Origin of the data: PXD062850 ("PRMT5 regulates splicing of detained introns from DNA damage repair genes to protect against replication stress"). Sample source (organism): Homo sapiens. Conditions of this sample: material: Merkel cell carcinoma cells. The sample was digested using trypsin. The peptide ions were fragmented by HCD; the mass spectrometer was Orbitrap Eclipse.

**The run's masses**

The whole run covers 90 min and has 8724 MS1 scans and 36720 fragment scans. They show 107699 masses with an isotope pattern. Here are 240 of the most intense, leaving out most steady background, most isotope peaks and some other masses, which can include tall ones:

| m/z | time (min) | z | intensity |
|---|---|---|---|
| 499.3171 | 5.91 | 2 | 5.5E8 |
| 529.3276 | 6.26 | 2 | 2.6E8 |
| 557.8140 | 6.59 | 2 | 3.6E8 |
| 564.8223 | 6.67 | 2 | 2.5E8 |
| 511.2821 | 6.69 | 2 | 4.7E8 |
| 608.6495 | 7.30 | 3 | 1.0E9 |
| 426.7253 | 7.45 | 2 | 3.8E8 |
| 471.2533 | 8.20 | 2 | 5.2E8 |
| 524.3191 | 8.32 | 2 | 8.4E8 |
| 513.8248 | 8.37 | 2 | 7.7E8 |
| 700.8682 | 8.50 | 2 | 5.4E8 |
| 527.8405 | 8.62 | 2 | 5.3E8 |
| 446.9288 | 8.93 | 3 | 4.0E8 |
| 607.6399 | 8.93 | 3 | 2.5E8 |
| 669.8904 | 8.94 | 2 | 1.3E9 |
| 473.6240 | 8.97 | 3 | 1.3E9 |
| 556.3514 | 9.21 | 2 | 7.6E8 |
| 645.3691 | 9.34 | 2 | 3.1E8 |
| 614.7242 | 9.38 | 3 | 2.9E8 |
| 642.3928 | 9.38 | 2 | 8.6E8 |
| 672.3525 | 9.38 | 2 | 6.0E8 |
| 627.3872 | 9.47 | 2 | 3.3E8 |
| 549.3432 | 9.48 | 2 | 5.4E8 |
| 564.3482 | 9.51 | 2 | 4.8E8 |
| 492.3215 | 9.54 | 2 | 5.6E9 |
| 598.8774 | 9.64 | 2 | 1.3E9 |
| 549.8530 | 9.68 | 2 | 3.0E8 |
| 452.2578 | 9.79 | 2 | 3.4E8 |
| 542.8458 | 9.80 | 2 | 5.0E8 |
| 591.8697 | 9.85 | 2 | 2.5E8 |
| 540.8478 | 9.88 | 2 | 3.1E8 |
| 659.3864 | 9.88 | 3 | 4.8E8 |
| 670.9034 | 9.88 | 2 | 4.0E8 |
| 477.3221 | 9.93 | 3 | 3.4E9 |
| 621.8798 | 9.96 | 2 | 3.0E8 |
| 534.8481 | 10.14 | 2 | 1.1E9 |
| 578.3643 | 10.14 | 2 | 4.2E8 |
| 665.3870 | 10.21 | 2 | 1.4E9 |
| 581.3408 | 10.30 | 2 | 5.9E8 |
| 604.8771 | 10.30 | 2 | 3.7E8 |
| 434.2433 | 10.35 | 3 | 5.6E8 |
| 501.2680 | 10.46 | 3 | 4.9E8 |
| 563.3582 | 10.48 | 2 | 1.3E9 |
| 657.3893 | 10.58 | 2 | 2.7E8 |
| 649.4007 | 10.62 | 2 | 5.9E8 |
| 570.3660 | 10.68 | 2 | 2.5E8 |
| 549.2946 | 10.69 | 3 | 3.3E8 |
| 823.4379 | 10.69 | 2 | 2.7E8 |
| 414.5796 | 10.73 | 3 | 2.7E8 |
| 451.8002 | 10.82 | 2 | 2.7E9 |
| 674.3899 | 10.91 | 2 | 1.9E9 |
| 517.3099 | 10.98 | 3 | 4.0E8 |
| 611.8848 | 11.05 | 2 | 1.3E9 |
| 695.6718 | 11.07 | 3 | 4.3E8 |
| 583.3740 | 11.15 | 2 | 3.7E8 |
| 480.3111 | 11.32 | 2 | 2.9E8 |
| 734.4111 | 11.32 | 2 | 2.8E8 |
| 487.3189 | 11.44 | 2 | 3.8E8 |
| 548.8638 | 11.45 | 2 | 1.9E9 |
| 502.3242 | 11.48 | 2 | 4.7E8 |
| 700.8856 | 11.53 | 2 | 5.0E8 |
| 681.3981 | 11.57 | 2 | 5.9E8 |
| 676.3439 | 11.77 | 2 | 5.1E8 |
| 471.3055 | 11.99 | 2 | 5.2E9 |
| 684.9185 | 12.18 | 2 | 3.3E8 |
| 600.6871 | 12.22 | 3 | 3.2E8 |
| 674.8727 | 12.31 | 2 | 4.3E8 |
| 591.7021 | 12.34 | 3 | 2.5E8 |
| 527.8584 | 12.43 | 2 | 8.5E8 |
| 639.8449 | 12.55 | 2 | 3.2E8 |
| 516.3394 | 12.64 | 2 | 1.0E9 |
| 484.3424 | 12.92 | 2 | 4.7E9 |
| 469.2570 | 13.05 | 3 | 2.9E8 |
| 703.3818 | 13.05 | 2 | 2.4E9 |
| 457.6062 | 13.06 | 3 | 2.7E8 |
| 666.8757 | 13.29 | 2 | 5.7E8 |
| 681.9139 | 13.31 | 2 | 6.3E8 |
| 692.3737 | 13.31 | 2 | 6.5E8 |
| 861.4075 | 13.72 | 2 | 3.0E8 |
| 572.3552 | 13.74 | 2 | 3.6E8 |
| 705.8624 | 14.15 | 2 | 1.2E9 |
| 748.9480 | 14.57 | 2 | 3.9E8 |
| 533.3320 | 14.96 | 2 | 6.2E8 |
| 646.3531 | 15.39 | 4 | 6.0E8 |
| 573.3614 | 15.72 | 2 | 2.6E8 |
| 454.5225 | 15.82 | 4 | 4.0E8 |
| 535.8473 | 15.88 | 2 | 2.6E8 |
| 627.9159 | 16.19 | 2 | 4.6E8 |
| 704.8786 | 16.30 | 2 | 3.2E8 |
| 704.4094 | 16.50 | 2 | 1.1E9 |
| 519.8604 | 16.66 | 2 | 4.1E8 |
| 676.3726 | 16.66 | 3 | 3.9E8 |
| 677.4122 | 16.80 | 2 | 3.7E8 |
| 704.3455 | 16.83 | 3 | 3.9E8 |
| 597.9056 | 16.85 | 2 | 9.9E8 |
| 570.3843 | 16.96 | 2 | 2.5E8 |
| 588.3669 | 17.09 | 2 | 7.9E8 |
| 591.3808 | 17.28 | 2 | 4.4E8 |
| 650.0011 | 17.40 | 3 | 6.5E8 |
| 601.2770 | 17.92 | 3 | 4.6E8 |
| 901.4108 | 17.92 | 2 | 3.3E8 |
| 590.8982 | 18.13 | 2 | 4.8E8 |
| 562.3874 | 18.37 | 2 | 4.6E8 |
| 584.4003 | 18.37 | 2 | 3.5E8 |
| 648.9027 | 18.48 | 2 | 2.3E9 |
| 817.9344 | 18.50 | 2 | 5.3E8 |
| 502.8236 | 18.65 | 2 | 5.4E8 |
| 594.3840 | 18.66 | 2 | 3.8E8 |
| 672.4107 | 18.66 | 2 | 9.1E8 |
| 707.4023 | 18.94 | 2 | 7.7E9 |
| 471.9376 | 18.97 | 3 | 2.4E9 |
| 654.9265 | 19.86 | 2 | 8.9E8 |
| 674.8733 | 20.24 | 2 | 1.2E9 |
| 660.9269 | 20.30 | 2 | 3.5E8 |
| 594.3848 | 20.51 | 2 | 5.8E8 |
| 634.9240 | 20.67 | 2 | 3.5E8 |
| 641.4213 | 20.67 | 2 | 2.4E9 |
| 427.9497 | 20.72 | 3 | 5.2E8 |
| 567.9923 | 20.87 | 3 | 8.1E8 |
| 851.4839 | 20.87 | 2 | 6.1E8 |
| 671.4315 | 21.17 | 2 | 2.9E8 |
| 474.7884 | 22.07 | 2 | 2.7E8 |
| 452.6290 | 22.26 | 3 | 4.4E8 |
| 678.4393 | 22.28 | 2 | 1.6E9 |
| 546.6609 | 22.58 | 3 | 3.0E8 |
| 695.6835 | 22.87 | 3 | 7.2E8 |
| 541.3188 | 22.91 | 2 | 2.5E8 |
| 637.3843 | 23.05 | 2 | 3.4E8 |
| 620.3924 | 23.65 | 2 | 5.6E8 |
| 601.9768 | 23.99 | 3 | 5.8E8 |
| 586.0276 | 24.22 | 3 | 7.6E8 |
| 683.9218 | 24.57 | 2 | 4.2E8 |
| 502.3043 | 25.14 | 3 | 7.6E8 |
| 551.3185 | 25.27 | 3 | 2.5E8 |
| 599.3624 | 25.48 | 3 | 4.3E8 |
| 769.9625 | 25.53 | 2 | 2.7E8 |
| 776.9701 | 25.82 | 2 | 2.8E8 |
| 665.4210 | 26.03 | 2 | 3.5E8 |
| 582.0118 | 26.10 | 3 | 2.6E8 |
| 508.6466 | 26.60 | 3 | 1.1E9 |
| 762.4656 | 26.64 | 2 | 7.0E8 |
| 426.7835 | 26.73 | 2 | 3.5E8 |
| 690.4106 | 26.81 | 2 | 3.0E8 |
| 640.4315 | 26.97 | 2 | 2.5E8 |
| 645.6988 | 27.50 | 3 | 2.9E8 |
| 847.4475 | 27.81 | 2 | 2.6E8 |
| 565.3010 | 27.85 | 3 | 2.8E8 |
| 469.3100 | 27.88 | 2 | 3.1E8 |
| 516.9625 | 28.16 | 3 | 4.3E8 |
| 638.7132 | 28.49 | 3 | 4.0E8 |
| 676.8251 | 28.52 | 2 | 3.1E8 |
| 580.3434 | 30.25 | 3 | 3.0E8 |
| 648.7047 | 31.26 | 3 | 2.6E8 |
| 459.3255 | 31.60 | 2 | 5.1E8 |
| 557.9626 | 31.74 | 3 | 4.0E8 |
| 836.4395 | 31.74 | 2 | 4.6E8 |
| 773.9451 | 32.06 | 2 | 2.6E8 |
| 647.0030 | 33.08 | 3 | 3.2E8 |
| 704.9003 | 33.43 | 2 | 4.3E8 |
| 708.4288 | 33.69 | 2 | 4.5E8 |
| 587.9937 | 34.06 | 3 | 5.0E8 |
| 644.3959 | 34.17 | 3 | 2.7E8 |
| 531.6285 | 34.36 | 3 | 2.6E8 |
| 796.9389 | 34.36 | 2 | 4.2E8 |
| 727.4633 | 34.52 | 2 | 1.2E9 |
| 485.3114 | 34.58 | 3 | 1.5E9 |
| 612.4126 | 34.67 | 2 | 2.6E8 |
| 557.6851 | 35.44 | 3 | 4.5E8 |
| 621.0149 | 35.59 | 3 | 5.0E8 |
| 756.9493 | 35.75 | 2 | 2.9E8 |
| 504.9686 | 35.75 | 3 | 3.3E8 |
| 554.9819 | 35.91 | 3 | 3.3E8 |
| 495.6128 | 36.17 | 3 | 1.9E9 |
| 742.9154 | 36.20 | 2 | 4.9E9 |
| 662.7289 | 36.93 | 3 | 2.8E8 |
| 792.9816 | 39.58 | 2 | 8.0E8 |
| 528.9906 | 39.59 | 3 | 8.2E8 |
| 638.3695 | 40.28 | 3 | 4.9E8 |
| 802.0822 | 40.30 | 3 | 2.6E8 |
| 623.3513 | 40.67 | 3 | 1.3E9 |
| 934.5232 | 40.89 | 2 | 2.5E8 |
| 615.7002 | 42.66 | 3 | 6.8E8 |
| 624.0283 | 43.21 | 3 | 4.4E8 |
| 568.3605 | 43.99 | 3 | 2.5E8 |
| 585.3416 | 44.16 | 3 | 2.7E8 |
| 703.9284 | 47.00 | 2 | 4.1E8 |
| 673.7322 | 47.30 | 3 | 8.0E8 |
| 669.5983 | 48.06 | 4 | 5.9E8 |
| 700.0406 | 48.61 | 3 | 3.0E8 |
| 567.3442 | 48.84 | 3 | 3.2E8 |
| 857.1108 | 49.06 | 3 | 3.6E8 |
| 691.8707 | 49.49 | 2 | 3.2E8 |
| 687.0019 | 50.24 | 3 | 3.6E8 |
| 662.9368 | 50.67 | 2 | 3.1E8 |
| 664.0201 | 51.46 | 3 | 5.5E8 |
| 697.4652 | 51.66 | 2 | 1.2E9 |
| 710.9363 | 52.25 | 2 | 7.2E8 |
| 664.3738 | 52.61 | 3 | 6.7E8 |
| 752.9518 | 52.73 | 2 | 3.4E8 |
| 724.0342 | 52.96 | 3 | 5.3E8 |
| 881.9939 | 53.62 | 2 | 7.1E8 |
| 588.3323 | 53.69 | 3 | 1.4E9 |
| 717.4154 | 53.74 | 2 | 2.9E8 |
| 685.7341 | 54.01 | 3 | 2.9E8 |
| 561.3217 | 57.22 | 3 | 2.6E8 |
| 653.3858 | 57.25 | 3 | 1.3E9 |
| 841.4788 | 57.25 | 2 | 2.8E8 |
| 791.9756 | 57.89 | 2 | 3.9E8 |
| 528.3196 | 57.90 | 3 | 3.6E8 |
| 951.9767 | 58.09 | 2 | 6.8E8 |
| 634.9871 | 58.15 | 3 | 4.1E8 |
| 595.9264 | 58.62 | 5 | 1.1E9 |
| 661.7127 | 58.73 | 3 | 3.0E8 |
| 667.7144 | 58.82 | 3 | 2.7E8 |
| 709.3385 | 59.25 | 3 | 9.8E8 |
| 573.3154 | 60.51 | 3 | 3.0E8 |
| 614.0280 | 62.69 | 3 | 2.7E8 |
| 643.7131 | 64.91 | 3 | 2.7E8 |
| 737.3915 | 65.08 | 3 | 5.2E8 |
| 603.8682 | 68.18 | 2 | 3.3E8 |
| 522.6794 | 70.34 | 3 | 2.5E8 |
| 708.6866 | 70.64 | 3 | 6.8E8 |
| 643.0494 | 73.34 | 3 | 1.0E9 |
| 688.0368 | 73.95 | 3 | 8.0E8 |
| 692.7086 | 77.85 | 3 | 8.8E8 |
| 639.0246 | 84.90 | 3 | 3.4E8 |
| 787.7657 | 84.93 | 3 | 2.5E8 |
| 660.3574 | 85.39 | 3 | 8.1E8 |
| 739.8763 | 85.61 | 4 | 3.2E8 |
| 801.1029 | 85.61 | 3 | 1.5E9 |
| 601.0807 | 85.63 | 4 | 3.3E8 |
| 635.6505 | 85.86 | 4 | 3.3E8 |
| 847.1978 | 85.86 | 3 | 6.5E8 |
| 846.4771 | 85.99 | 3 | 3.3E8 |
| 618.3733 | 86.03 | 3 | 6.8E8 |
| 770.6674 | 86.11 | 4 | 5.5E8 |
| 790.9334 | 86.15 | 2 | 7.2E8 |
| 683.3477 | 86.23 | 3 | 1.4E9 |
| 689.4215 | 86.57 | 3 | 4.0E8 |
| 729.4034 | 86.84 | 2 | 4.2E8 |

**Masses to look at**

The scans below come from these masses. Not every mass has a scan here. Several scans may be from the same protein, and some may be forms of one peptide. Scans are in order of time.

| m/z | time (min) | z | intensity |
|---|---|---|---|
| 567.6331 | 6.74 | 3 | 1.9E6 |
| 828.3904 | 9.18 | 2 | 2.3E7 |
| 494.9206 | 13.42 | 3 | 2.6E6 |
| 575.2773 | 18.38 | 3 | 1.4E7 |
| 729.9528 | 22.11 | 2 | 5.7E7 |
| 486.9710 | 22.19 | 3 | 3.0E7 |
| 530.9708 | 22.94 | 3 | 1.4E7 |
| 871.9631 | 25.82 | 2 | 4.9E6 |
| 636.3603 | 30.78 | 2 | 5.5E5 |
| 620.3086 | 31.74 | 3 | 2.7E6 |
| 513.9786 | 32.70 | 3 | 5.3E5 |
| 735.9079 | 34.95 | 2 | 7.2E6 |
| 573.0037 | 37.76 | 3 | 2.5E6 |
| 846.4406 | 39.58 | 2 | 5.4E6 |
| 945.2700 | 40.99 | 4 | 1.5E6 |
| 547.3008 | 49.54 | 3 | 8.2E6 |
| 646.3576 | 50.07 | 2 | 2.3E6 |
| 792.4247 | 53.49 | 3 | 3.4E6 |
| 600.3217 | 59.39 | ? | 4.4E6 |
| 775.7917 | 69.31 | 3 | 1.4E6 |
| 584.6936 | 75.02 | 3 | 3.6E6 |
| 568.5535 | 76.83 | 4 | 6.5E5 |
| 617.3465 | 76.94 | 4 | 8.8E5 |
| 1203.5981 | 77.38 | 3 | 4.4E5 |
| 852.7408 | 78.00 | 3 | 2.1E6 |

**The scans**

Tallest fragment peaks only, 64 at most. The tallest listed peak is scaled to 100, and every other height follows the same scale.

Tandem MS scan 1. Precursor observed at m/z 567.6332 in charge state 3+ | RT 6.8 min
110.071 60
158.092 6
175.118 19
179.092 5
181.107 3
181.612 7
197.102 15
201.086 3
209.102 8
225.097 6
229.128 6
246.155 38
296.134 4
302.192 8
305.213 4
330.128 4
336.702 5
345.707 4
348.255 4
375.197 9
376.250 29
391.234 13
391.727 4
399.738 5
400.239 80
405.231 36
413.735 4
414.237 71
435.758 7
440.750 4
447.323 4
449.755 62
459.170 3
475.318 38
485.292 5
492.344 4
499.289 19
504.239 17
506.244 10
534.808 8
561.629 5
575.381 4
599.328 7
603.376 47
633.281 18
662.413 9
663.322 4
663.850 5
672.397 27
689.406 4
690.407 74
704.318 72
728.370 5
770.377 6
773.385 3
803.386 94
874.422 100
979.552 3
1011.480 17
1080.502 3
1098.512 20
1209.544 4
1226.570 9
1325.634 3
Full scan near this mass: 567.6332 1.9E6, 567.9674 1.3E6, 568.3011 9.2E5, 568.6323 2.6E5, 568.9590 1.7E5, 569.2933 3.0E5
What each peak is:
- 110.071: immonium H
- 158.092: y_1-NH3
- 175.118: y_1
- 181.107: int. HA-CO
- 197.102: int. SH-CO
- 201.086: int. AE
- 209.102: int. HA
- 225.097: int. SH
- 229.128: y_2-NH3
- 246.155: y_2
- 296.134: int. SHA
- 305.213: tag ion
- 330.128: int. AEE
- 348.255: a_1
- 375.197: y_3
- 376.250: b_1
- 405.231: b_5-H2O²⁺
- 414.237: b_5²⁺
- 440.750: b_6-H2O²⁺
- 447.323: a_2
- 449.755: b_6²⁺
- 459.170: int. AEEE
- 475.318: b_2
- 499.289: b_7²⁺
- 504.239: y_4
- 506.244: y_9²⁺
- 534.808: b_8²⁺
- 561.629: precursor-H2O³⁺
- 575.381: a_3
- 599.328: b_9²⁺
- 603.376: b_3
- 633.281: y_5
- 662.413: a_4
- 663.322: y_12²⁺
- 663.850: b_10²⁺
- 672.397: b_4-H2O
- 690.407: b_4
- 704.318: y_6
- 728.370: b_11²⁺
- 803.386: y_7
- 874.422: y_8
- 979.552: b_7-H2O
- 1011.480: y_9
- 1080.502: y_10-H2O
- 1098.512: y_10
- 1209.544: y_11-NH3
- 1226.570: y_11
- 1325.634: y_12
Ranking:
1) (tmtpro)-AVQSHAVAEEEAR: very strong
Protein: MICOS complex subunit MIC60 (IMMT, Q16891)

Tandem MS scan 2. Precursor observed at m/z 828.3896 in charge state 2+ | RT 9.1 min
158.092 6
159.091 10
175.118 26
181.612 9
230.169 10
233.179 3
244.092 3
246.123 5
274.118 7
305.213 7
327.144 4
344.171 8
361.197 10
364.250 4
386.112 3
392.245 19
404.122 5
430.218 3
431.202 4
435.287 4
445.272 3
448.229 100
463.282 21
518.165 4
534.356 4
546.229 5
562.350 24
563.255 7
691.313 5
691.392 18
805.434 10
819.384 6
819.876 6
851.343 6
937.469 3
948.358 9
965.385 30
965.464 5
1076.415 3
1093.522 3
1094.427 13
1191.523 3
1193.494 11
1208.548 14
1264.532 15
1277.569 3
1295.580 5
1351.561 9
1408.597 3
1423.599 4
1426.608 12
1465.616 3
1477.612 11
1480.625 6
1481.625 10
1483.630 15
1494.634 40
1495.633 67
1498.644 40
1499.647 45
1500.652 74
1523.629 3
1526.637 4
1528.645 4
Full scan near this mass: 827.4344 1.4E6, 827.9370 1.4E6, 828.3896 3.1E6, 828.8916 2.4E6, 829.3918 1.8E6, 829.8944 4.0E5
What each peak is:
- 158.092: y_1-NH3
- 159.091: immonium W
- 175.118: y_1
- 244.092: int. EN
- 246.123: int. SW-CO
- 274.118: int. SW
- 305.213: tag ion
- 344.171: y_2-NH3
- 361.197: y_2
- 364.250: a_1
- 386.112: int. ENC(cam)-H2O
- 392.245: b_1
- 404.122: int. ENC(cam)
- 430.218: y_3-H2O
- 431.202: y_3-NH3
- 435.287: a_2
- 445.272: b_2-H2O
- 448.229: y_3
- 463.282: b_2
- 518.165: int. NC(cam)QD
- 534.356: a_3
- 546.229: y_4-NH3
- 562.350: b_3
- 563.255: y_4
- 691.313: y_5
- 691.392: b_4
- 805.434: b_5
- 819.384: precursor-H2O²⁺
- 819.876: precursor-NH3²⁺
- 851.343: y_6
- 937.469: a_6
- 948.358: y_7-NH3
- 965.385: y_7
- 965.464: b_6
- 1076.415: y_8-H2O
- 1093.522: b_7
- 1094.427: y_8
- 1191.523: b_8-NH3
- 1193.494: y_9
- 1208.548: b_8
- 1264.532: y_10
- 1277.569: b_9-H2O
- 1295.580: b_9
Ranking:
1) (tmtpro)-SAVENC(cam)QDSWR: very strong
Protein: 6-phosphogluconate dehydrogenase, decarboxylating (PGD, P52209)

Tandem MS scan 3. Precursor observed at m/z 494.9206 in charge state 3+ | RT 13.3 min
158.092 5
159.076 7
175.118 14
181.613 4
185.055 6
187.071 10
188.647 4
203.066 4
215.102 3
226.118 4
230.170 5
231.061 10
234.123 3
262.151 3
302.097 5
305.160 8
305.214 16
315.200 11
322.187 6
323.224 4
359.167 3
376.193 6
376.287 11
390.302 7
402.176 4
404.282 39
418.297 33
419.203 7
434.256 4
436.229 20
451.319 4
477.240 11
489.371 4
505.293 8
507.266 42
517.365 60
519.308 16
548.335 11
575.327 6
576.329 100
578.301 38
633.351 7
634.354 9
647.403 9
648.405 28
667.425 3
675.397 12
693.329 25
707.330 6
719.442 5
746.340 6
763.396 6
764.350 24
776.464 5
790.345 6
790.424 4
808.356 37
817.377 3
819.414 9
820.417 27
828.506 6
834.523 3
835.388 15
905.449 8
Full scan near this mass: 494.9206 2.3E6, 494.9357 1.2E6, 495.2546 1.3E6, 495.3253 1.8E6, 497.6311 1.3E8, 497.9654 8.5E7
What each peak is:
- 158.092: y_1-NH3
- 159.076: int. DA-CO
- 175.118: y_1
- 187.071: int. DA
- 203.066: int. DD-CO
- 215.102: int. VD
- 231.061: int. DD
- 302.097: int. DDA
- 305.160: y_2-NH3
- 305.214: tag ion
- 322.187: y_2
- 376.287: a_1
- 404.282: b_1
- 419.203: y_3-NH3
- 436.229: y_3
- 507.266: y_4
- 519.308: b_2
- 548.335: a_3
- 576.329: b_3
- 578.301: y_5
- 647.403: a_4
- 675.397: b_4
- 693.329: y_6
- 790.345: y_7-H2O
- 790.424: b_5
- 808.356: y_7
- 905.449: b_6
Ranking:
1) (tmtpro)-VN(deam)GVDDAANFR: very strong
Protein: Unconventional myosin-Ib (MYO1B, O43795)

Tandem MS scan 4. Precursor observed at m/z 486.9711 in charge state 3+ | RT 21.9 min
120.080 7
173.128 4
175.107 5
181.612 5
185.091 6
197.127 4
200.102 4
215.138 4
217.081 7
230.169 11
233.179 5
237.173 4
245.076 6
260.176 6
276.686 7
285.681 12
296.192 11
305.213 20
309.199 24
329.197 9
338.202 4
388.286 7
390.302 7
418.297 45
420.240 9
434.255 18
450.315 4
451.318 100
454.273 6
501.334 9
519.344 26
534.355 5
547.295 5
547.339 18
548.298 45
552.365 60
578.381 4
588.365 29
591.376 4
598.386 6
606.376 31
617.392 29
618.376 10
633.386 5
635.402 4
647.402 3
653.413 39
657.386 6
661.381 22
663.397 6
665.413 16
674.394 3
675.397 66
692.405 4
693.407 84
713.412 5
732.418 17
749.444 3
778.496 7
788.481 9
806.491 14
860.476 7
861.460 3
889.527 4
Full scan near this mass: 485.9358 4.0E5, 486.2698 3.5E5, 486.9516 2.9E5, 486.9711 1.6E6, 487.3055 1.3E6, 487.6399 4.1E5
What each peak is:
- 197.127: int. LT-H2O
- 215.138: int. LT
- 276.686: y_2²⁺
- 305.213: tag ion
- 390.302: a_1
- 418.297: b_1
- 451.318: y_1
- 501.334: b_2-H2O
- 519.344: b_2
- 534.355: y_2-H2O
- 552.365: y_2
- 578.381: a_3
- 588.365: b_3-H2O
- 606.376: b_3
- 635.402: y_3-H2O
- 653.413: y_3
- 665.413: a_4
- 675.397: b_4-H2O
- 693.407: b_4
- 778.496: a_5
- 788.481: b_5-H2O
- 806.491: b_5
- 889.527: b_6-H2O
Ranking:
1) (tmtpro)-LTSSLTTK(tmtpro): strong
2) (tmtpro)-LTSSITTK(tmtpro): very weak
Protein: Cytochrome b-c1 complex subunit 2, mitochondrial (UQCRC2, P22695) (or a close relative)

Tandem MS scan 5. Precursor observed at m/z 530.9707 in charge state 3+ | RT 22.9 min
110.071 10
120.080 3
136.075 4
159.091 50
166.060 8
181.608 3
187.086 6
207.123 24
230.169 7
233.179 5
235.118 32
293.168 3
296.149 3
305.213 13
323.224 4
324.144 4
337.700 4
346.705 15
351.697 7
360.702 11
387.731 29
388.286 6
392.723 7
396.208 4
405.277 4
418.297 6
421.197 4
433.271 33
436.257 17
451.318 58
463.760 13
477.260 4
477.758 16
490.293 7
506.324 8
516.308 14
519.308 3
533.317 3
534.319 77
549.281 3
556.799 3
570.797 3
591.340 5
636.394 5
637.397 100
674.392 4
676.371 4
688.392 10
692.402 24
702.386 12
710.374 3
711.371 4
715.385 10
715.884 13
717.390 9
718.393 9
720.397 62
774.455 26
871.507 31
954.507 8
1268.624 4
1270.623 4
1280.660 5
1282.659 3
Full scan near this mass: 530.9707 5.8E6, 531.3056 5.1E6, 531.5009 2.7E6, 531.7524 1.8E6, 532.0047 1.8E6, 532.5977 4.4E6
What each peak is:
- 110.071: immonium H
- 159.091: immonium W
- 207.123: int. PH-CO
- 235.118: int. PH
- 296.149: int. HW-CO
- 305.213: tag ion
- 324.144: int. HW
- 387.731: y_3²⁺
- 405.277: a_1
- 421.197: int. WPH
- 433.271: b_1
- 436.257: y_4²⁺
- 451.318: y_1
- 477.758: b_5²⁺
- 506.324: a_2
- 516.308: b_2-H2O
- 534.319: b_2
- 570.797: b_6²⁺
- 637.397: y_2
- 692.402: a_3
- 702.386: b_3-H2O
- 720.397: b_3
- 774.455: y_3
- 871.507: y_4
- 954.507: b_5
Ranking:
1) (tmtpro)-QTWPHWK(tmtpro): very strong
Protein: Unconventional myosin-Ib (MYO1B, O43795)

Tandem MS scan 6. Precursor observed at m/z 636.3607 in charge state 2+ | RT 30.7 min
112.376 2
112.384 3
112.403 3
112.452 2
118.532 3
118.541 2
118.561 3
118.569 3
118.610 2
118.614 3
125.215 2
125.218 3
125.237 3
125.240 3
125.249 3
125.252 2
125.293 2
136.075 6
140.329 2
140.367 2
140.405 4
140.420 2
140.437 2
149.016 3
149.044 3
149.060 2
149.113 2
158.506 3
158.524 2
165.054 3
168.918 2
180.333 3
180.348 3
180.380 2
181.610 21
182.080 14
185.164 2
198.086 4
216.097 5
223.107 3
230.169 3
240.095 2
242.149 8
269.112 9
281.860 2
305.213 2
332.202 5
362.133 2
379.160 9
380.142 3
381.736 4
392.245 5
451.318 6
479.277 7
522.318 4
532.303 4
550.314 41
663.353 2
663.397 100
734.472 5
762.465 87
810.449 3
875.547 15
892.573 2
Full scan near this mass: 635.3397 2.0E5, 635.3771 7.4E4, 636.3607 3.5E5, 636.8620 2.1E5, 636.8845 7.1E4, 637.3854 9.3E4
What each peak is:
- 136.075: immonium Y
- 182.080: y_1
- 198.086: int. QS-H2O
- 216.097: int. QS
- 242.149: int. IQ
- 269.112: y_2
- 305.213: tag ion
- 379.160: y_3-H2O
- 380.142: y_3-NH3
- 392.245: b_1
- 479.277: b_2
- 522.318: a_3
- 532.303: b_3-H2O
- 550.314: b_3
- 663.397: b_4
- 734.472: a_5
- 762.465: b_5
- 875.547: b_6
Ranking:
1) (tmtpro)-SSALVIQSY: very strong
Protein: Unconventional myosin-Ib (MYO1B, O43795)

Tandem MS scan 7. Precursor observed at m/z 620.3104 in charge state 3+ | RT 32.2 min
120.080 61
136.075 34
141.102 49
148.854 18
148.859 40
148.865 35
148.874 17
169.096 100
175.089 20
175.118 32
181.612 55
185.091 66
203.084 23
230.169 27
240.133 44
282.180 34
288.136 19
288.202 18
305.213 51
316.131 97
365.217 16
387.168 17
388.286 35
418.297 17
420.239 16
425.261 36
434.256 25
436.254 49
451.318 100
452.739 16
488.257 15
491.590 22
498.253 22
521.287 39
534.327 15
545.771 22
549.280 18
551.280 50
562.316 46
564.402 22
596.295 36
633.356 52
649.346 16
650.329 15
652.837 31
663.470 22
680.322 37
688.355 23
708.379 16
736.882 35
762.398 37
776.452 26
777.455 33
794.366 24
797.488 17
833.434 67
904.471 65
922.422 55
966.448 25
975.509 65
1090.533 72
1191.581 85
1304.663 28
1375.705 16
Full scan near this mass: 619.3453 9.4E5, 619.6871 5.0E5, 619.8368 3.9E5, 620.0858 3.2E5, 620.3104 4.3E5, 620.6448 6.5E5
What each peak is:
- 141.102: int. AP-CO
- 169.096: int. AP
- 175.089: int. AM-CO
- 175.118: y_1
- 185.091: b_2
- 203.084: int. AM
- 240.133: int. APA
- 282.180: int. PAL
- 288.136: a_3
- 288.202: y_2
- 316.131: b_3
- 387.168: b_4
- 425.261: y_3
- 452.739: y_8²⁺
- 488.257: y_9²⁺
- 498.253: int. PALTD
- 545.771: y_10²⁺
- 562.316: y_4
- 596.295: y_11²⁺
- 633.356: y_5
- 650.329: b_7-H2O
- 652.837: y_12²⁺
- 688.355: y_13²⁺
- 736.882: y_14²⁺
- 762.398: y_6
- 833.434: y_7
- 904.471: y_8
- 975.509: y_9
- 1090.533: y_10
- 1191.581: y_11
- 1304.663: y_12
- 1375.705: y_13
Ranking:
1) (ac)-AAMAPALTDAAAEAHHIR: very strong
Protein: KAT8 regulatory NSL complex subunit 1 (KANSL1, Q7Z3B3)

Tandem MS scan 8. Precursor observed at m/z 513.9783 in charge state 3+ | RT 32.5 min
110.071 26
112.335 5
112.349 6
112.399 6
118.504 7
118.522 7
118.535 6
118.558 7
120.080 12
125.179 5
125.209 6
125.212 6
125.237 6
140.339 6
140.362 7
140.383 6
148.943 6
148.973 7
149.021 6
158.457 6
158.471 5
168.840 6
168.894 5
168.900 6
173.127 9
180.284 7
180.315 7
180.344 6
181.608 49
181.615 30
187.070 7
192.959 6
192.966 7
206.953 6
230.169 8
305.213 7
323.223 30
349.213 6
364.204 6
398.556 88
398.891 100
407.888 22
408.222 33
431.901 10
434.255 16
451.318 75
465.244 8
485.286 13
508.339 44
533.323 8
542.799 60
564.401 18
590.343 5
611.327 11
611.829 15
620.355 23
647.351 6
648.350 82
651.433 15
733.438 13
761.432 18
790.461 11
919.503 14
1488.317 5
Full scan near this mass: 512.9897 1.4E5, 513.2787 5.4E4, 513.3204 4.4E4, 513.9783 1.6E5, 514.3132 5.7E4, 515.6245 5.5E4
What each peak is:
- 305.213: tag ion
- 434.255: b_1
- 451.318: y_1
- 533.323: b_2
- 564.401: y_2
- 620.355: a_3
- 648.350: b_3
- 651.433: y_3
- 733.438: a_4
- 761.432: b_4
Ranking:
1) (tmtpro)-EVDLQSLK(tmtpro): very strong
Protein: KAT8 regulatory NSL complex subunit 1 (KANSL1, Q7Z3B3)

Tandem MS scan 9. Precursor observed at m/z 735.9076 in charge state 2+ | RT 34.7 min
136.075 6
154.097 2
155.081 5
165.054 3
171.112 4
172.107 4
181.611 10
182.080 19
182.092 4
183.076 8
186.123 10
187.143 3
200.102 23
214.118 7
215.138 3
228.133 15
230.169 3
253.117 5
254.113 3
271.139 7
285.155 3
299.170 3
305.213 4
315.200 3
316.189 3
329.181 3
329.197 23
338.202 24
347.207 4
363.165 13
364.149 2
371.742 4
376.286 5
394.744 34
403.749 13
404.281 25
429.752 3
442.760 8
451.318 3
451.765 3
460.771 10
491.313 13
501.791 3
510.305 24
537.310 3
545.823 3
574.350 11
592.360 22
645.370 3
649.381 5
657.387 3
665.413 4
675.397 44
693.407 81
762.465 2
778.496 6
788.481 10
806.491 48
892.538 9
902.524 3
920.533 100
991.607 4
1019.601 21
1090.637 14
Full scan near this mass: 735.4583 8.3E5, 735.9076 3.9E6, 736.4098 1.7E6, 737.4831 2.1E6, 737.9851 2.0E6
What each peak is:
- 136.075: immonium Y
- 171.112: int. VA
- 172.107: int. AQ-CO
- 182.080: y_1
- 186.123: int. NV-CO
- 187.143: int. TL-CO
- 200.102: int. AQ
- 214.118: int. NV
- 215.138: int. TL
- 228.133: int. LN
- 253.117: y_2
- 271.139: int. AQA
- 285.155: int. NVA
- 299.170: int. VAQ
- 305.213: tag ion
- 329.181: int. TLN
- 363.165: y_3-H2O
- 364.149: y_3-NH3
- 376.286: a_1
- 404.281: b_1
- 491.313: b_2
- 574.350: b_3-H2O
- 592.360: b_3
- 665.413: a_4
- 675.397: b_4-H2O
- 693.407: b_4
- 778.496: a_5
- 788.481: b_5-H2O
- 806.491: b_5
- 892.538: a_6
- 902.524: b_6-H2O
- 920.533: b_6
- 991.607: a_7
- 1019.601: b_7
- 1090.637: b_8
Ranking:
1) (tmtpro)-VSTTLNVAQAY: very strong
Protein: Unconventional myosin-Ib (MYO1B, O43795)

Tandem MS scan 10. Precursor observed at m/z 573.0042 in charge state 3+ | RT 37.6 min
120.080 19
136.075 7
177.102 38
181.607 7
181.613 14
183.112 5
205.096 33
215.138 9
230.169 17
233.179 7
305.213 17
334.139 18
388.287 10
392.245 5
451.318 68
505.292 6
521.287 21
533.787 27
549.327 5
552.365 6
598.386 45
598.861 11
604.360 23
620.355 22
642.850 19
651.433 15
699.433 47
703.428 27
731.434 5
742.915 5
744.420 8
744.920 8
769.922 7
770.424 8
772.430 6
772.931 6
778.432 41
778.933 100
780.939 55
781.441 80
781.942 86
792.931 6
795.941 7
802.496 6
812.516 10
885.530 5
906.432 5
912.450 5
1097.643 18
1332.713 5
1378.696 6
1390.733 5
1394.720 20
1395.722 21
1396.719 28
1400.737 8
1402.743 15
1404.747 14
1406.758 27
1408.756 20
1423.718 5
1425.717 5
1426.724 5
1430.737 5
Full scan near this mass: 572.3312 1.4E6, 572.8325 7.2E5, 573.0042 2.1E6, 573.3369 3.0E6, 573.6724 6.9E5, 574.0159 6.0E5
What each peak is:
- 305.213: tag ion
- 392.245: b_1
- 451.318: y_1
- 521.287: b_2
- 549.327: y_7²⁺
- 552.365: y_2
- 598.861: y_8²⁺
- 620.355: b_3
- 651.433: y_3
- 770.424: y_4-H2O
- 1097.643: y_7
Ranking:
1) (tmtpro)-SEVPLVDVTK(tmtpro) with a sodium ion in place of a proton (+21.982 Da); the site is not settled: weak
Protein: Unconventional myosin-Ib (MYO1B, O43795), if the peptide is right

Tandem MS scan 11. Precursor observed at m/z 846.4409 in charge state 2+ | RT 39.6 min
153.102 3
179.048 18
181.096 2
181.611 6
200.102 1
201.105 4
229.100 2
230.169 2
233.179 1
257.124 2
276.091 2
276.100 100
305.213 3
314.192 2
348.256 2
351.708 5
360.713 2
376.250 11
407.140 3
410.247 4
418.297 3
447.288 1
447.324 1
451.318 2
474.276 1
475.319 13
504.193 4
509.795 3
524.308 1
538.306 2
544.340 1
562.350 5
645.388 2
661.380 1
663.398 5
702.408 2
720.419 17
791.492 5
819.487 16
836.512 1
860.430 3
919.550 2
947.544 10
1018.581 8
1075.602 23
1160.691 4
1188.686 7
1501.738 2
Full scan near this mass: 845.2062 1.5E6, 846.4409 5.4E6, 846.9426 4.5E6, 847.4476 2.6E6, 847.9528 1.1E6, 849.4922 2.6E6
What each peak is:
- 179.048: y_1
- 200.102: int. QA
- 201.105: int. PM-CO
- 229.100: int. PM
- 257.124: int. QAG
- 276.100: y_2
- 305.213: tag ion
- 348.256: a_1
- 376.250: b_1
- 407.140: y_3
- 447.324: a_2
- 475.319: b_2
- 504.193: y_4
- 544.340: b_3-H2O
- 562.350: b_3
- 645.388: b_4-H2O
- 663.398: b_4
- 702.408: b_5-H2O
- 720.419: b_5
- 791.492: a_6
- 819.487: b_6
- 919.550: a_7
- 947.544: b_7
- 1018.581: b_8
- 1075.602: b_9
- 1160.691: a_10
- 1188.686: b_10
Ranking:
1) (tmtpro)-AVSTGVQAGIPMPC(cam): very strong
Protein: 6-phosphogluconate dehydrogenase, decarboxylating (PGD, P52209)

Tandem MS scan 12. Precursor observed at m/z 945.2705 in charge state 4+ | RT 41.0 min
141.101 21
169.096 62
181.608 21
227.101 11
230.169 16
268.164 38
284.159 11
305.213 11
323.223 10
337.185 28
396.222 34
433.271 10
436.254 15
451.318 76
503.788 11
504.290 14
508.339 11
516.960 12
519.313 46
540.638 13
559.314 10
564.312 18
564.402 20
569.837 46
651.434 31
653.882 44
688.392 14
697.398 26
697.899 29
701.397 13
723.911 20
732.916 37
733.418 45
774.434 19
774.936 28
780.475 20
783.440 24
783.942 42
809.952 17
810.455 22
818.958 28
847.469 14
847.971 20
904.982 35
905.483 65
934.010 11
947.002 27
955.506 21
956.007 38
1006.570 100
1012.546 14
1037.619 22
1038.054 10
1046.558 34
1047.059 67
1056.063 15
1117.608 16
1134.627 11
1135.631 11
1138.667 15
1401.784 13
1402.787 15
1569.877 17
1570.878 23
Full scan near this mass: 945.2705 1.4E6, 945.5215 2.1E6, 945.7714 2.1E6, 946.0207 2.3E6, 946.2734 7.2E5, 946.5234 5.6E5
What each peak is:
- 141.101: int. PA-CO
- 169.096: int. PA
- 227.101: int. PE
- 268.164: int. VPA
- 284.159: int. SVP
- 305.213: tag ion
- 337.185: int. PAPA
- 396.222: int. PAVQ
- 433.271: b_1
- 436.254: int. PAPAV
- 451.318: y_1
- 503.788: y_6²⁺
- 519.313: b_4²⁺
- 564.312: int. PAPAVQ
- 564.402: y_2
- 569.837: b_5²⁺
- 651.434: y_3
- 653.882: b_7²⁺
- 688.392: b_8-H2O²⁺
- 697.398: b_8²⁺
- 697.899: b_8²⁺ iso1
- 701.397: y_10²⁺
- 723.911: b_9-H2O²⁺
- 732.916: b_9²⁺
- 733.418: b_9²⁺ iso1
- 774.434: b_10-H2O²⁺
- 774.936: b_10-H2O²⁺ iso1
- 780.475: y_4
- 783.440: b_10²⁺
- 783.942: b_10²⁺ iso1
- 809.952: b_11-H2O²⁺
- 810.455: b_11-H2O²⁺ iso1
- 818.958: b_11²⁺
- 847.469: b_12²⁺
- 847.971: b_12²⁺ iso1
- 904.982: b_13²⁺
- 905.483: b_13²⁺ iso1
- 955.506: b_14²⁺
- 956.007: b_14²⁺ iso1
- 1006.570: y_6
- 1037.619: b_4
- 1046.558: b_16-H2O²⁺
- 1047.059: b_16-NH3²⁺
- 1117.608: y_7-NH3
- 1134.627: y_7
- 1135.631: y_7 iso1
- 1138.667: b_5
- 1401.784: y_10
- 1402.787: y_10 iso1
- 1569.877: y_12
- 1570.878: y_12 iso1
Ranking:
1) (tmtpro)-QK(tmtpro)GDTPASATAGDTLSVPAPAVQPEESLK(tmtpro): very strong
Protein: a variant or close relative of MICOS complex subunit MIC60 (IMMT, Q16891)

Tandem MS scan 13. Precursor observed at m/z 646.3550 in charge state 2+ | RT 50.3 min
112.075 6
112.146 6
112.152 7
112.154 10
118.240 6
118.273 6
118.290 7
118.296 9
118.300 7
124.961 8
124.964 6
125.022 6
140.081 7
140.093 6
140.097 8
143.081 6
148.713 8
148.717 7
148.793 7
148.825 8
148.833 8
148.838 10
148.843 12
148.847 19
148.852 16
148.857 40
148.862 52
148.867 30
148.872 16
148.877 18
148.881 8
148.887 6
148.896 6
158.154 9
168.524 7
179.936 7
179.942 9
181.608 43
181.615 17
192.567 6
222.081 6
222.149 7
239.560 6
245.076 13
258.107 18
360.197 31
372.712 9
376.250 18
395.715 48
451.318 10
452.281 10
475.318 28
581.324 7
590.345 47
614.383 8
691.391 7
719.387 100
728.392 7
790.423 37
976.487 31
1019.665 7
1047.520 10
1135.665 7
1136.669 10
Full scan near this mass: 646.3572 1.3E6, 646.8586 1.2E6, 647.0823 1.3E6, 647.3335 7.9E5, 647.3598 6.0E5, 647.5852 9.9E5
What each peak is:
- 258.107: int. AAD
- 376.250: b_1
- 475.318: b_2
- 590.345: b_3
- 691.391: a_4
- 719.387: b_4
- 790.423: b_5
- 976.487: b_7
- 1047.520: b_8
Ranking:
1) (tmtpro)-AVDEAADALL: very strong
Protein: MICOS complex subunit MIC60 (IMMT, Q16891)

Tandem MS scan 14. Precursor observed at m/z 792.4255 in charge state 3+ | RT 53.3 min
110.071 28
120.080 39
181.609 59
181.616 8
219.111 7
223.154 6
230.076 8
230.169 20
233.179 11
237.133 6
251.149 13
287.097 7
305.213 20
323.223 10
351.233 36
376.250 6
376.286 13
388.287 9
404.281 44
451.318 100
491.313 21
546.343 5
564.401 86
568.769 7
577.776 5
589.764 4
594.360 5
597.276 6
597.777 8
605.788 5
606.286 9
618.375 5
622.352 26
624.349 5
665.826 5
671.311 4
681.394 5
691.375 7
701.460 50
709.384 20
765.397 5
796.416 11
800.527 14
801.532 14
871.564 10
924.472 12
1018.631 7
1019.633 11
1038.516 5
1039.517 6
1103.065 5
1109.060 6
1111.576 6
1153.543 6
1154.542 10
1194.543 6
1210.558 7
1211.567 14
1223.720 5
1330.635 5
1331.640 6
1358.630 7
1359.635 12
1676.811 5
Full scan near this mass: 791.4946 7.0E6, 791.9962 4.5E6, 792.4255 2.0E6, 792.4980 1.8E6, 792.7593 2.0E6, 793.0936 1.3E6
What each peak is:
- 110.071: immonium H
- 120.080: immonium F
- 219.111: int. FA
- 223.154: int. HL-CO
- 230.076: int. ND
- 237.133: int. VH
- 251.149: int. HL
- 287.097: int. NDG
- 305.213: tag ion
- 351.233: y_3²⁺
- 376.286: a_1
- 404.281: b_1
- 451.318: y_1
- 491.313: b_2
- 564.401: y_2
- 594.360: a_3
- 622.352: b_3
- 681.394: a_4
- 691.375: b_4-H2O
- 701.460: y_3
- 709.384: b_4
- 796.416: b_5
- 800.527: y_4
- 801.532: y_4 iso1
- 871.564: y_5
- 924.472: b_6
- 1018.631: y_6
- 1038.516: b_7
- 1039.517: b_7 iso1
- 1153.543: b_8
- 1210.558: b_9
Ranking:
1) (tmtpro)-VSMSSQNDGFFAVHLK(tmtpro): very strong
Protein: Unconventional myosin-Ib (MYO1B, O43795)

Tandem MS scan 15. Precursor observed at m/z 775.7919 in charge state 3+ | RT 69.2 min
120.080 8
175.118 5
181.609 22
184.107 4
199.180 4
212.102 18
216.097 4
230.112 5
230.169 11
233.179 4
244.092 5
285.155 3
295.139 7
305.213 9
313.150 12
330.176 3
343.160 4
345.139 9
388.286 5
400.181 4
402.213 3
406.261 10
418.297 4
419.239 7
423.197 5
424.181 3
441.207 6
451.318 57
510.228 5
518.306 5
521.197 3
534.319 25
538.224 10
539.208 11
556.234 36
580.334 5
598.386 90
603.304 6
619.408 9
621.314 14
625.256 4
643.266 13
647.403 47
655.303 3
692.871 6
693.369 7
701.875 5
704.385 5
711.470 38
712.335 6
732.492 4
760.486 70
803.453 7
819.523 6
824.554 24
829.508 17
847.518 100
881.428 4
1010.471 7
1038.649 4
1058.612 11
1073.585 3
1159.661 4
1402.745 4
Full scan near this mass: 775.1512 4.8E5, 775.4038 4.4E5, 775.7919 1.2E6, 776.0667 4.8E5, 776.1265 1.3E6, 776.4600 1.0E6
What each peak is:
- 120.080: immonium F
- 184.107: int. PN-CO
- 212.102: int. PN
- 216.097: int. NT
- 230.112: int. TQ
- 244.092: int. QD
- 295.139: int. PNT-H2O
- 305.213: tag ion
- 313.150: int. PNT
- 343.160: int. QDV
- 345.139: int. TQD
- 400.181: int. SPNT
- 406.261: b_1
- 441.207: int. PNTQ
- 451.318: y_1
- 534.319: b_2
- 556.234: int. PNTQD
- 598.386: y_2
- 619.408: a_3
- 647.403: b_3
- 655.303: int. PNTQDV
- 711.470: y_3
- 732.492: a_4
- 760.486: b_4
- 819.523: a_5
- 824.554: y_4
- 829.508: b_5-H2O
- 847.518: b_5
- 1038.649: y_6
- 1058.612: b_7
- 1159.661: b_8
- 1402.745: b_10
Ranking:
1) (tmtpro)-TQILSPNTQDVLIFK(tmtpro): very strong
Protein: N-acetylgalactosamine kinase (GALK2, Q01415)

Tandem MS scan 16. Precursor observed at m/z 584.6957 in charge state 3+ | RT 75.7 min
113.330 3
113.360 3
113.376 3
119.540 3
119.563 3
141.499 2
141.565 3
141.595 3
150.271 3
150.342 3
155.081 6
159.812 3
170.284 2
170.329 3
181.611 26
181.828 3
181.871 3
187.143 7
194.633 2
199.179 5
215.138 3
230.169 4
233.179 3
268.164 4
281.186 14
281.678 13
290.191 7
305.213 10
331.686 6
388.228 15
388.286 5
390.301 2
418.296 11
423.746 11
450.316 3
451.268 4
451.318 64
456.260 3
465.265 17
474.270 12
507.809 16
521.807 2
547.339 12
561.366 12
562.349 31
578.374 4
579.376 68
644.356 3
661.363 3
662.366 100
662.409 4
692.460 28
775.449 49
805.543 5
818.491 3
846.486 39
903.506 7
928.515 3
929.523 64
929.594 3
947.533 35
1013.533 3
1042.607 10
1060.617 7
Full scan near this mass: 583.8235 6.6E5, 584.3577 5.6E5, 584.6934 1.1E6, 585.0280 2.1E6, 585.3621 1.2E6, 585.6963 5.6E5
What each peak is:
- 187.143: int. TL-CO
- 215.138: int. TL
- 281.678: y_2-NH3²⁺
- 290.191: y_2²⁺
- 305.213: tag ion
- 390.301: a_1
- 418.296: b_1
- 451.318: y_1
- 547.339: b_2
- 561.366: y_2-H2O
- 562.349: y_2-NH3
- 579.376: y_2
- 644.356: b_3-H2O
- 662.366: b_3
- 692.460: y_3
- 775.449: b_4
- 805.543: y_4
- 818.491: a_5
- 846.486: b_5
- 929.523: b_6-H2O
- 947.533: b_6
- 1042.607: b_7-H2O
- 1060.617: b_7
Ranking:
1) (tmtpro)-LEDLATLIQK(tmtpro): very strong
Protein: Unconventional myosin-Ib (MYO1B, O43795)

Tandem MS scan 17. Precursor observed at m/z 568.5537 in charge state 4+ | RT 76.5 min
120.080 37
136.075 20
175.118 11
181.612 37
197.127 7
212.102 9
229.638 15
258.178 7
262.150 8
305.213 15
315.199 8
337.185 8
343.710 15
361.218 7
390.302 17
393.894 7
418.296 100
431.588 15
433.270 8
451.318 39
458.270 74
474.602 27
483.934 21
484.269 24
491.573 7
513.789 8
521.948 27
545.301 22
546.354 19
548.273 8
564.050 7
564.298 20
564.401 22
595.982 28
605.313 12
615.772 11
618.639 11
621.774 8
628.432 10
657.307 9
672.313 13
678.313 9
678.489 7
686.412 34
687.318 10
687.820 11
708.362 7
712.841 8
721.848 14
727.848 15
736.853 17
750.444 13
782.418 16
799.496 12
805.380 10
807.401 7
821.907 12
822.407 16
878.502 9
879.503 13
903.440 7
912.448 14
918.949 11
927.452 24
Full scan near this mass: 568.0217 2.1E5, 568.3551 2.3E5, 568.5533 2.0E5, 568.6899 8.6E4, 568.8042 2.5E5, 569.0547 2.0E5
What each peak is:
- 136.075: immonium Y
- 175.118: y_1
- 197.127: int. PV
- 212.102: int. PN
- 229.638: y_4²⁺
- 262.150: y_2
- 305.213: tag ion
- 361.218: y_3
- 390.302: a_1
- 418.296: b_1
- 458.270: y_4
- 545.301: y_5
- 564.050: precursor-H2O⁴⁺
- 564.298: precursor-NH3⁴⁺
- 621.774: y_11-H2O²⁺
- 678.313: y_12-H2O²⁺
- 686.412: b_4
- 687.318: y_12²⁺
- 687.820: y_12²⁺ iso1
- 708.362: y_6
- 727.848: y_13-H2O²⁺
- 736.853: y_13²⁺
- 799.496: b_5
- 805.380: y_7-NH3
- 821.907: y_15²⁺
- 822.407: y_7
- 927.452: y_17²⁺
Ranking:
1) (tmtpro)-LPNGLVIASLENYSPVSR with a calcium ion in place of two protons (+37.947 Da); the site is not settled: strong
Protein: Cytochrome b-c1 complex subunit 2, mitochondrial (UQCRC2, P22695)

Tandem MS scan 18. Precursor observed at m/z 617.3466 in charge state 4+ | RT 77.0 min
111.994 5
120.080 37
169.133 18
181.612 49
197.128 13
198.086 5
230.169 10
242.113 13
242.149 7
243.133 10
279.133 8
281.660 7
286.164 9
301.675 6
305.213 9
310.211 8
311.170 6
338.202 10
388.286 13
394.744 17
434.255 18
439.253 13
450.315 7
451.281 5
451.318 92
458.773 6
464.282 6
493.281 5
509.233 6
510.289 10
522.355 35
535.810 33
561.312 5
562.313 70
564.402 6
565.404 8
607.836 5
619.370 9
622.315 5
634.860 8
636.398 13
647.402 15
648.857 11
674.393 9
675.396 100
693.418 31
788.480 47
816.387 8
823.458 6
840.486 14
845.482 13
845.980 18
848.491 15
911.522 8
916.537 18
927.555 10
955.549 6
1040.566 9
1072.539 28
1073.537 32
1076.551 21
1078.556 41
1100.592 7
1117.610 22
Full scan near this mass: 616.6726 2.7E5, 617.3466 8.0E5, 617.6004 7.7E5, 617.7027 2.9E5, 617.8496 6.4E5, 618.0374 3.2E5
What each peak is:
- 120.080: immonium F
- 169.133: int. PV-CO
- 197.128: int. PV
- 242.149: int. QL
- 243.133: int. LE
- 305.213: tag ion
- 310.211: int. PVL
- 311.170: int. NPV
- 434.255: b_1
- 439.253: int. PVLE
- 451.318: y_1
- 510.289: int. PVLEA
- 522.355: y_2
- 562.313: b_2
- 619.370: y_3-NH3
- 636.398: y_3
- 647.402: a_3
- 675.396: b_3
- 693.418: y_4
- 788.480: b_4
- 823.458: y_5-NH3
- 840.486: y_5
- 911.522: y_6
- 916.537: b_5
- 1040.566: y_7
- 1100.592: b_7-NH3
- 1117.610: b_7
Ranking:
1) (tmtpro)-EQLLQSNPVLEAFGNAK(tmtpro): strong
Protein: Unconventional myosin-Ib (MYO1B, O43795) (or a close relative)

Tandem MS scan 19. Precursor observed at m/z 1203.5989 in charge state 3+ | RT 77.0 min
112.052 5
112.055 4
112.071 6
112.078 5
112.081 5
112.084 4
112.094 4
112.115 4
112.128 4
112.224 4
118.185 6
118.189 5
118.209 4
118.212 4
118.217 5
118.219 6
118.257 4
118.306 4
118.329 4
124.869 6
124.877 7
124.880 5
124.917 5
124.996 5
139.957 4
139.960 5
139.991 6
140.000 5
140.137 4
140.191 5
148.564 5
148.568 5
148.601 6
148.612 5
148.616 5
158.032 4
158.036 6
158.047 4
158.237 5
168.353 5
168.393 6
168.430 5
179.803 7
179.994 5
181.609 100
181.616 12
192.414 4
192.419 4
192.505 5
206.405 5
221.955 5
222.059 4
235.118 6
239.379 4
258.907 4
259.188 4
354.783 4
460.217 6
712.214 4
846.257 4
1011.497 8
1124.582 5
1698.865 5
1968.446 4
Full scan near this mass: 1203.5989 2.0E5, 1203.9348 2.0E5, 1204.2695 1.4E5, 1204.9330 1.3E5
What each peak is: -
Ranking: unknown

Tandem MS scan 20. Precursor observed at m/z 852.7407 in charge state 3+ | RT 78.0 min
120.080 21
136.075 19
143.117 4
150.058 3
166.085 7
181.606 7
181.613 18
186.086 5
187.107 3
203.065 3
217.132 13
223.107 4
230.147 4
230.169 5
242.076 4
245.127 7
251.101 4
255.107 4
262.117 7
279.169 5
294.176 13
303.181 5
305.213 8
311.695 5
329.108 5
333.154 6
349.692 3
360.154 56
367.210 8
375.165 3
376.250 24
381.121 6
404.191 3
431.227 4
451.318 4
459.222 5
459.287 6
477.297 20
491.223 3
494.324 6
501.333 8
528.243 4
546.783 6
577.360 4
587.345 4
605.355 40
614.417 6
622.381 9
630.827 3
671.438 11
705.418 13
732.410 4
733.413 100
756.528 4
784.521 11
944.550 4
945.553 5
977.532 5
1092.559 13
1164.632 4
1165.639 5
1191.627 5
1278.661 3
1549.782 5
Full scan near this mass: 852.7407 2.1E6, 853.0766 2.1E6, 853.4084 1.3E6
What each peak is:
- 120.080: immonium F
- 136.075: immonium Y
- 166.085: y_1
- 186.086: int. NA
- 187.107: int. VS
- 203.065: int. SD
- 217.132: int. PF-CO
- 223.107: int. SY-CO
- 245.127: int. PF
- 251.101: int. SY
- 262.117: int. FN
- 279.169: y_2
- 305.213: tag ion
- 333.154: int. AFN
- 360.154: int. PFD
- 376.250: b_1
- 404.191: int. AFNA
- 459.222: int. PFDV
- 459.287: b_2-H2O
- 477.297: b_2
- 577.360: a_3
- 587.345: b_3-H2O
- 605.355: b_3
- 705.418: a_4
- 733.413: b_4
- 977.532: b_6
- 1092.559: b_7
- 1191.627: b_8
- 1278.661: b_9
Ranking:
1) (tmtpro)-ATQQPFDVSAFNASYSDSGLF: very strong
Protein: Cytochrome b-c1 complex subunit 2, mitochondrial (UQCRC2, P22695)

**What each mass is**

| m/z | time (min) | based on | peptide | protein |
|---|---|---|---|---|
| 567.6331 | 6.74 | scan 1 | (tmtpro)-AVQSHAVAEEEAR | IMMT |
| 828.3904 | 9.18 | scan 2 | (tmtpro)-SAVENC(cam)QDSWR | PGD |
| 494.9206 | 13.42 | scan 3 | (tmtpro)-VN(deam)GVDDAANFR | MYO1B |
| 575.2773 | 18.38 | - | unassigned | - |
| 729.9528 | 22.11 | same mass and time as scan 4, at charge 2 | (tmtpro)-LTSSLTTK(tmtpro) | UQCRC2 (or a close relative) |
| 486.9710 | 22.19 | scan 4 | (tmtpro)-LTSSLTTK(tmtpro) | UQCRC2 (or a close relative) |
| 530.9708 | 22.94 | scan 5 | (tmtpro)-QTWPHWK(tmtpro) | MYO1B |
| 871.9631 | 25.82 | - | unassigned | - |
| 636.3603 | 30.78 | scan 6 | (tmtpro)-SSALVIQSY | MYO1B |
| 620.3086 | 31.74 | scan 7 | (ac)-AAMAPALTDAAAEAHHIR | KANSL1 |
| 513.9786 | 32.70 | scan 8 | (tmtpro)-EVDLQSLK(tmtpro) | KANSL1 |
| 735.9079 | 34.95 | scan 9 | (tmtpro)-VSTTLNVAQAY | MYO1B |
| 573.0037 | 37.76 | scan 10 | (tmtpro)-SEVPLVDVTK(tmtpro) with a sodium ion in place of a proton (+21.982 Da) (unlocalised) (only a guess) | MYO1B, if the peptide is right |
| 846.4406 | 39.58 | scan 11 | (tmtpro)-AVSTGVQAGIPMPC(cam) | PGD |
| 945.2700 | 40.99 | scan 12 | (tmtpro)-QK(tmtpro)GDTPASATAGDTLSVPAPAVQPEESLK(tmtpro) | a variant or close relative of IMMT |
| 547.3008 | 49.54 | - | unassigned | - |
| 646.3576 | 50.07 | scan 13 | (tmtpro)-AVDEAADALL | IMMT |
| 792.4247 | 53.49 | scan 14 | (tmtpro)-VSMSSQNDGFFAVHLK(tmtpro) | MYO1B |
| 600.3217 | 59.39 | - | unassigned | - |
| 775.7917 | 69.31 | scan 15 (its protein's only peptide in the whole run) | (tmtpro)-TQILSPNTQDVLIFK(tmtpro) | GALK2 (rests on one peptide) |
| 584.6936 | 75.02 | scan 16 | (tmtpro)-LEDLATLIQK(tmtpro) | MYO1B |
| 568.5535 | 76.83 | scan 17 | (tmtpro)-LPNGLVIASLENYSPVSR and a calcium ion in place of two protons (+37.947 Da), position not fixed by the fragments | UQCRC2 |
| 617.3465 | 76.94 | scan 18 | (tmtpro)-EQLLQSNPVLEAFGNAK(tmtpro) | MYO1B (or a close relative) |
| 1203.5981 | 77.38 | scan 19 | unassigned | - |
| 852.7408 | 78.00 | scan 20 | (tmtpro)-ATQQPFDVSAFNASYSDSGLF | UQCRC2 |

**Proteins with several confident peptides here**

- Scans 1, 12 and 13: 3 peptides of MICOS complex subunit MIC60 (IMMT, Q16891) or of its close relatives.
- Scans 2 and 11: 2 peptides of 6-phosphogluconate dehydrogenase, decarboxylating (PGD, P52209). These scans cover residues 397-407 and 409-422 of its 483 residues.
- Scans 3, 5, 6, 9, 14, 16 and 18: 7 peptides of Unconventional myosin-Ib (MYO1B, O43795). These scans cover residues 140-156, 242-252, 336-346, 651-657, 704-713, 752-760 and 1037-1052 of its 1136 residues. 1 of the peptides could also come from a close relative. Scan 10 may belong here too.
- Scans 4, 17 and 20: 3 peptides of Cytochrome b-c1 complex subunit 2, mitochondrial (UQCRC2, P22695). These scans cover residues 43-60, 85-92 and 316-336 of its 453 residues. 1 of the peptides could also come from a close relative.
- Scans 7 and 8: 2 peptides of KAT8 regulatory NSL complex subunit 1 (KANSL1, Q7Z3B3). These scans cover residues 2-19 and 892-899 of its 1105 residues.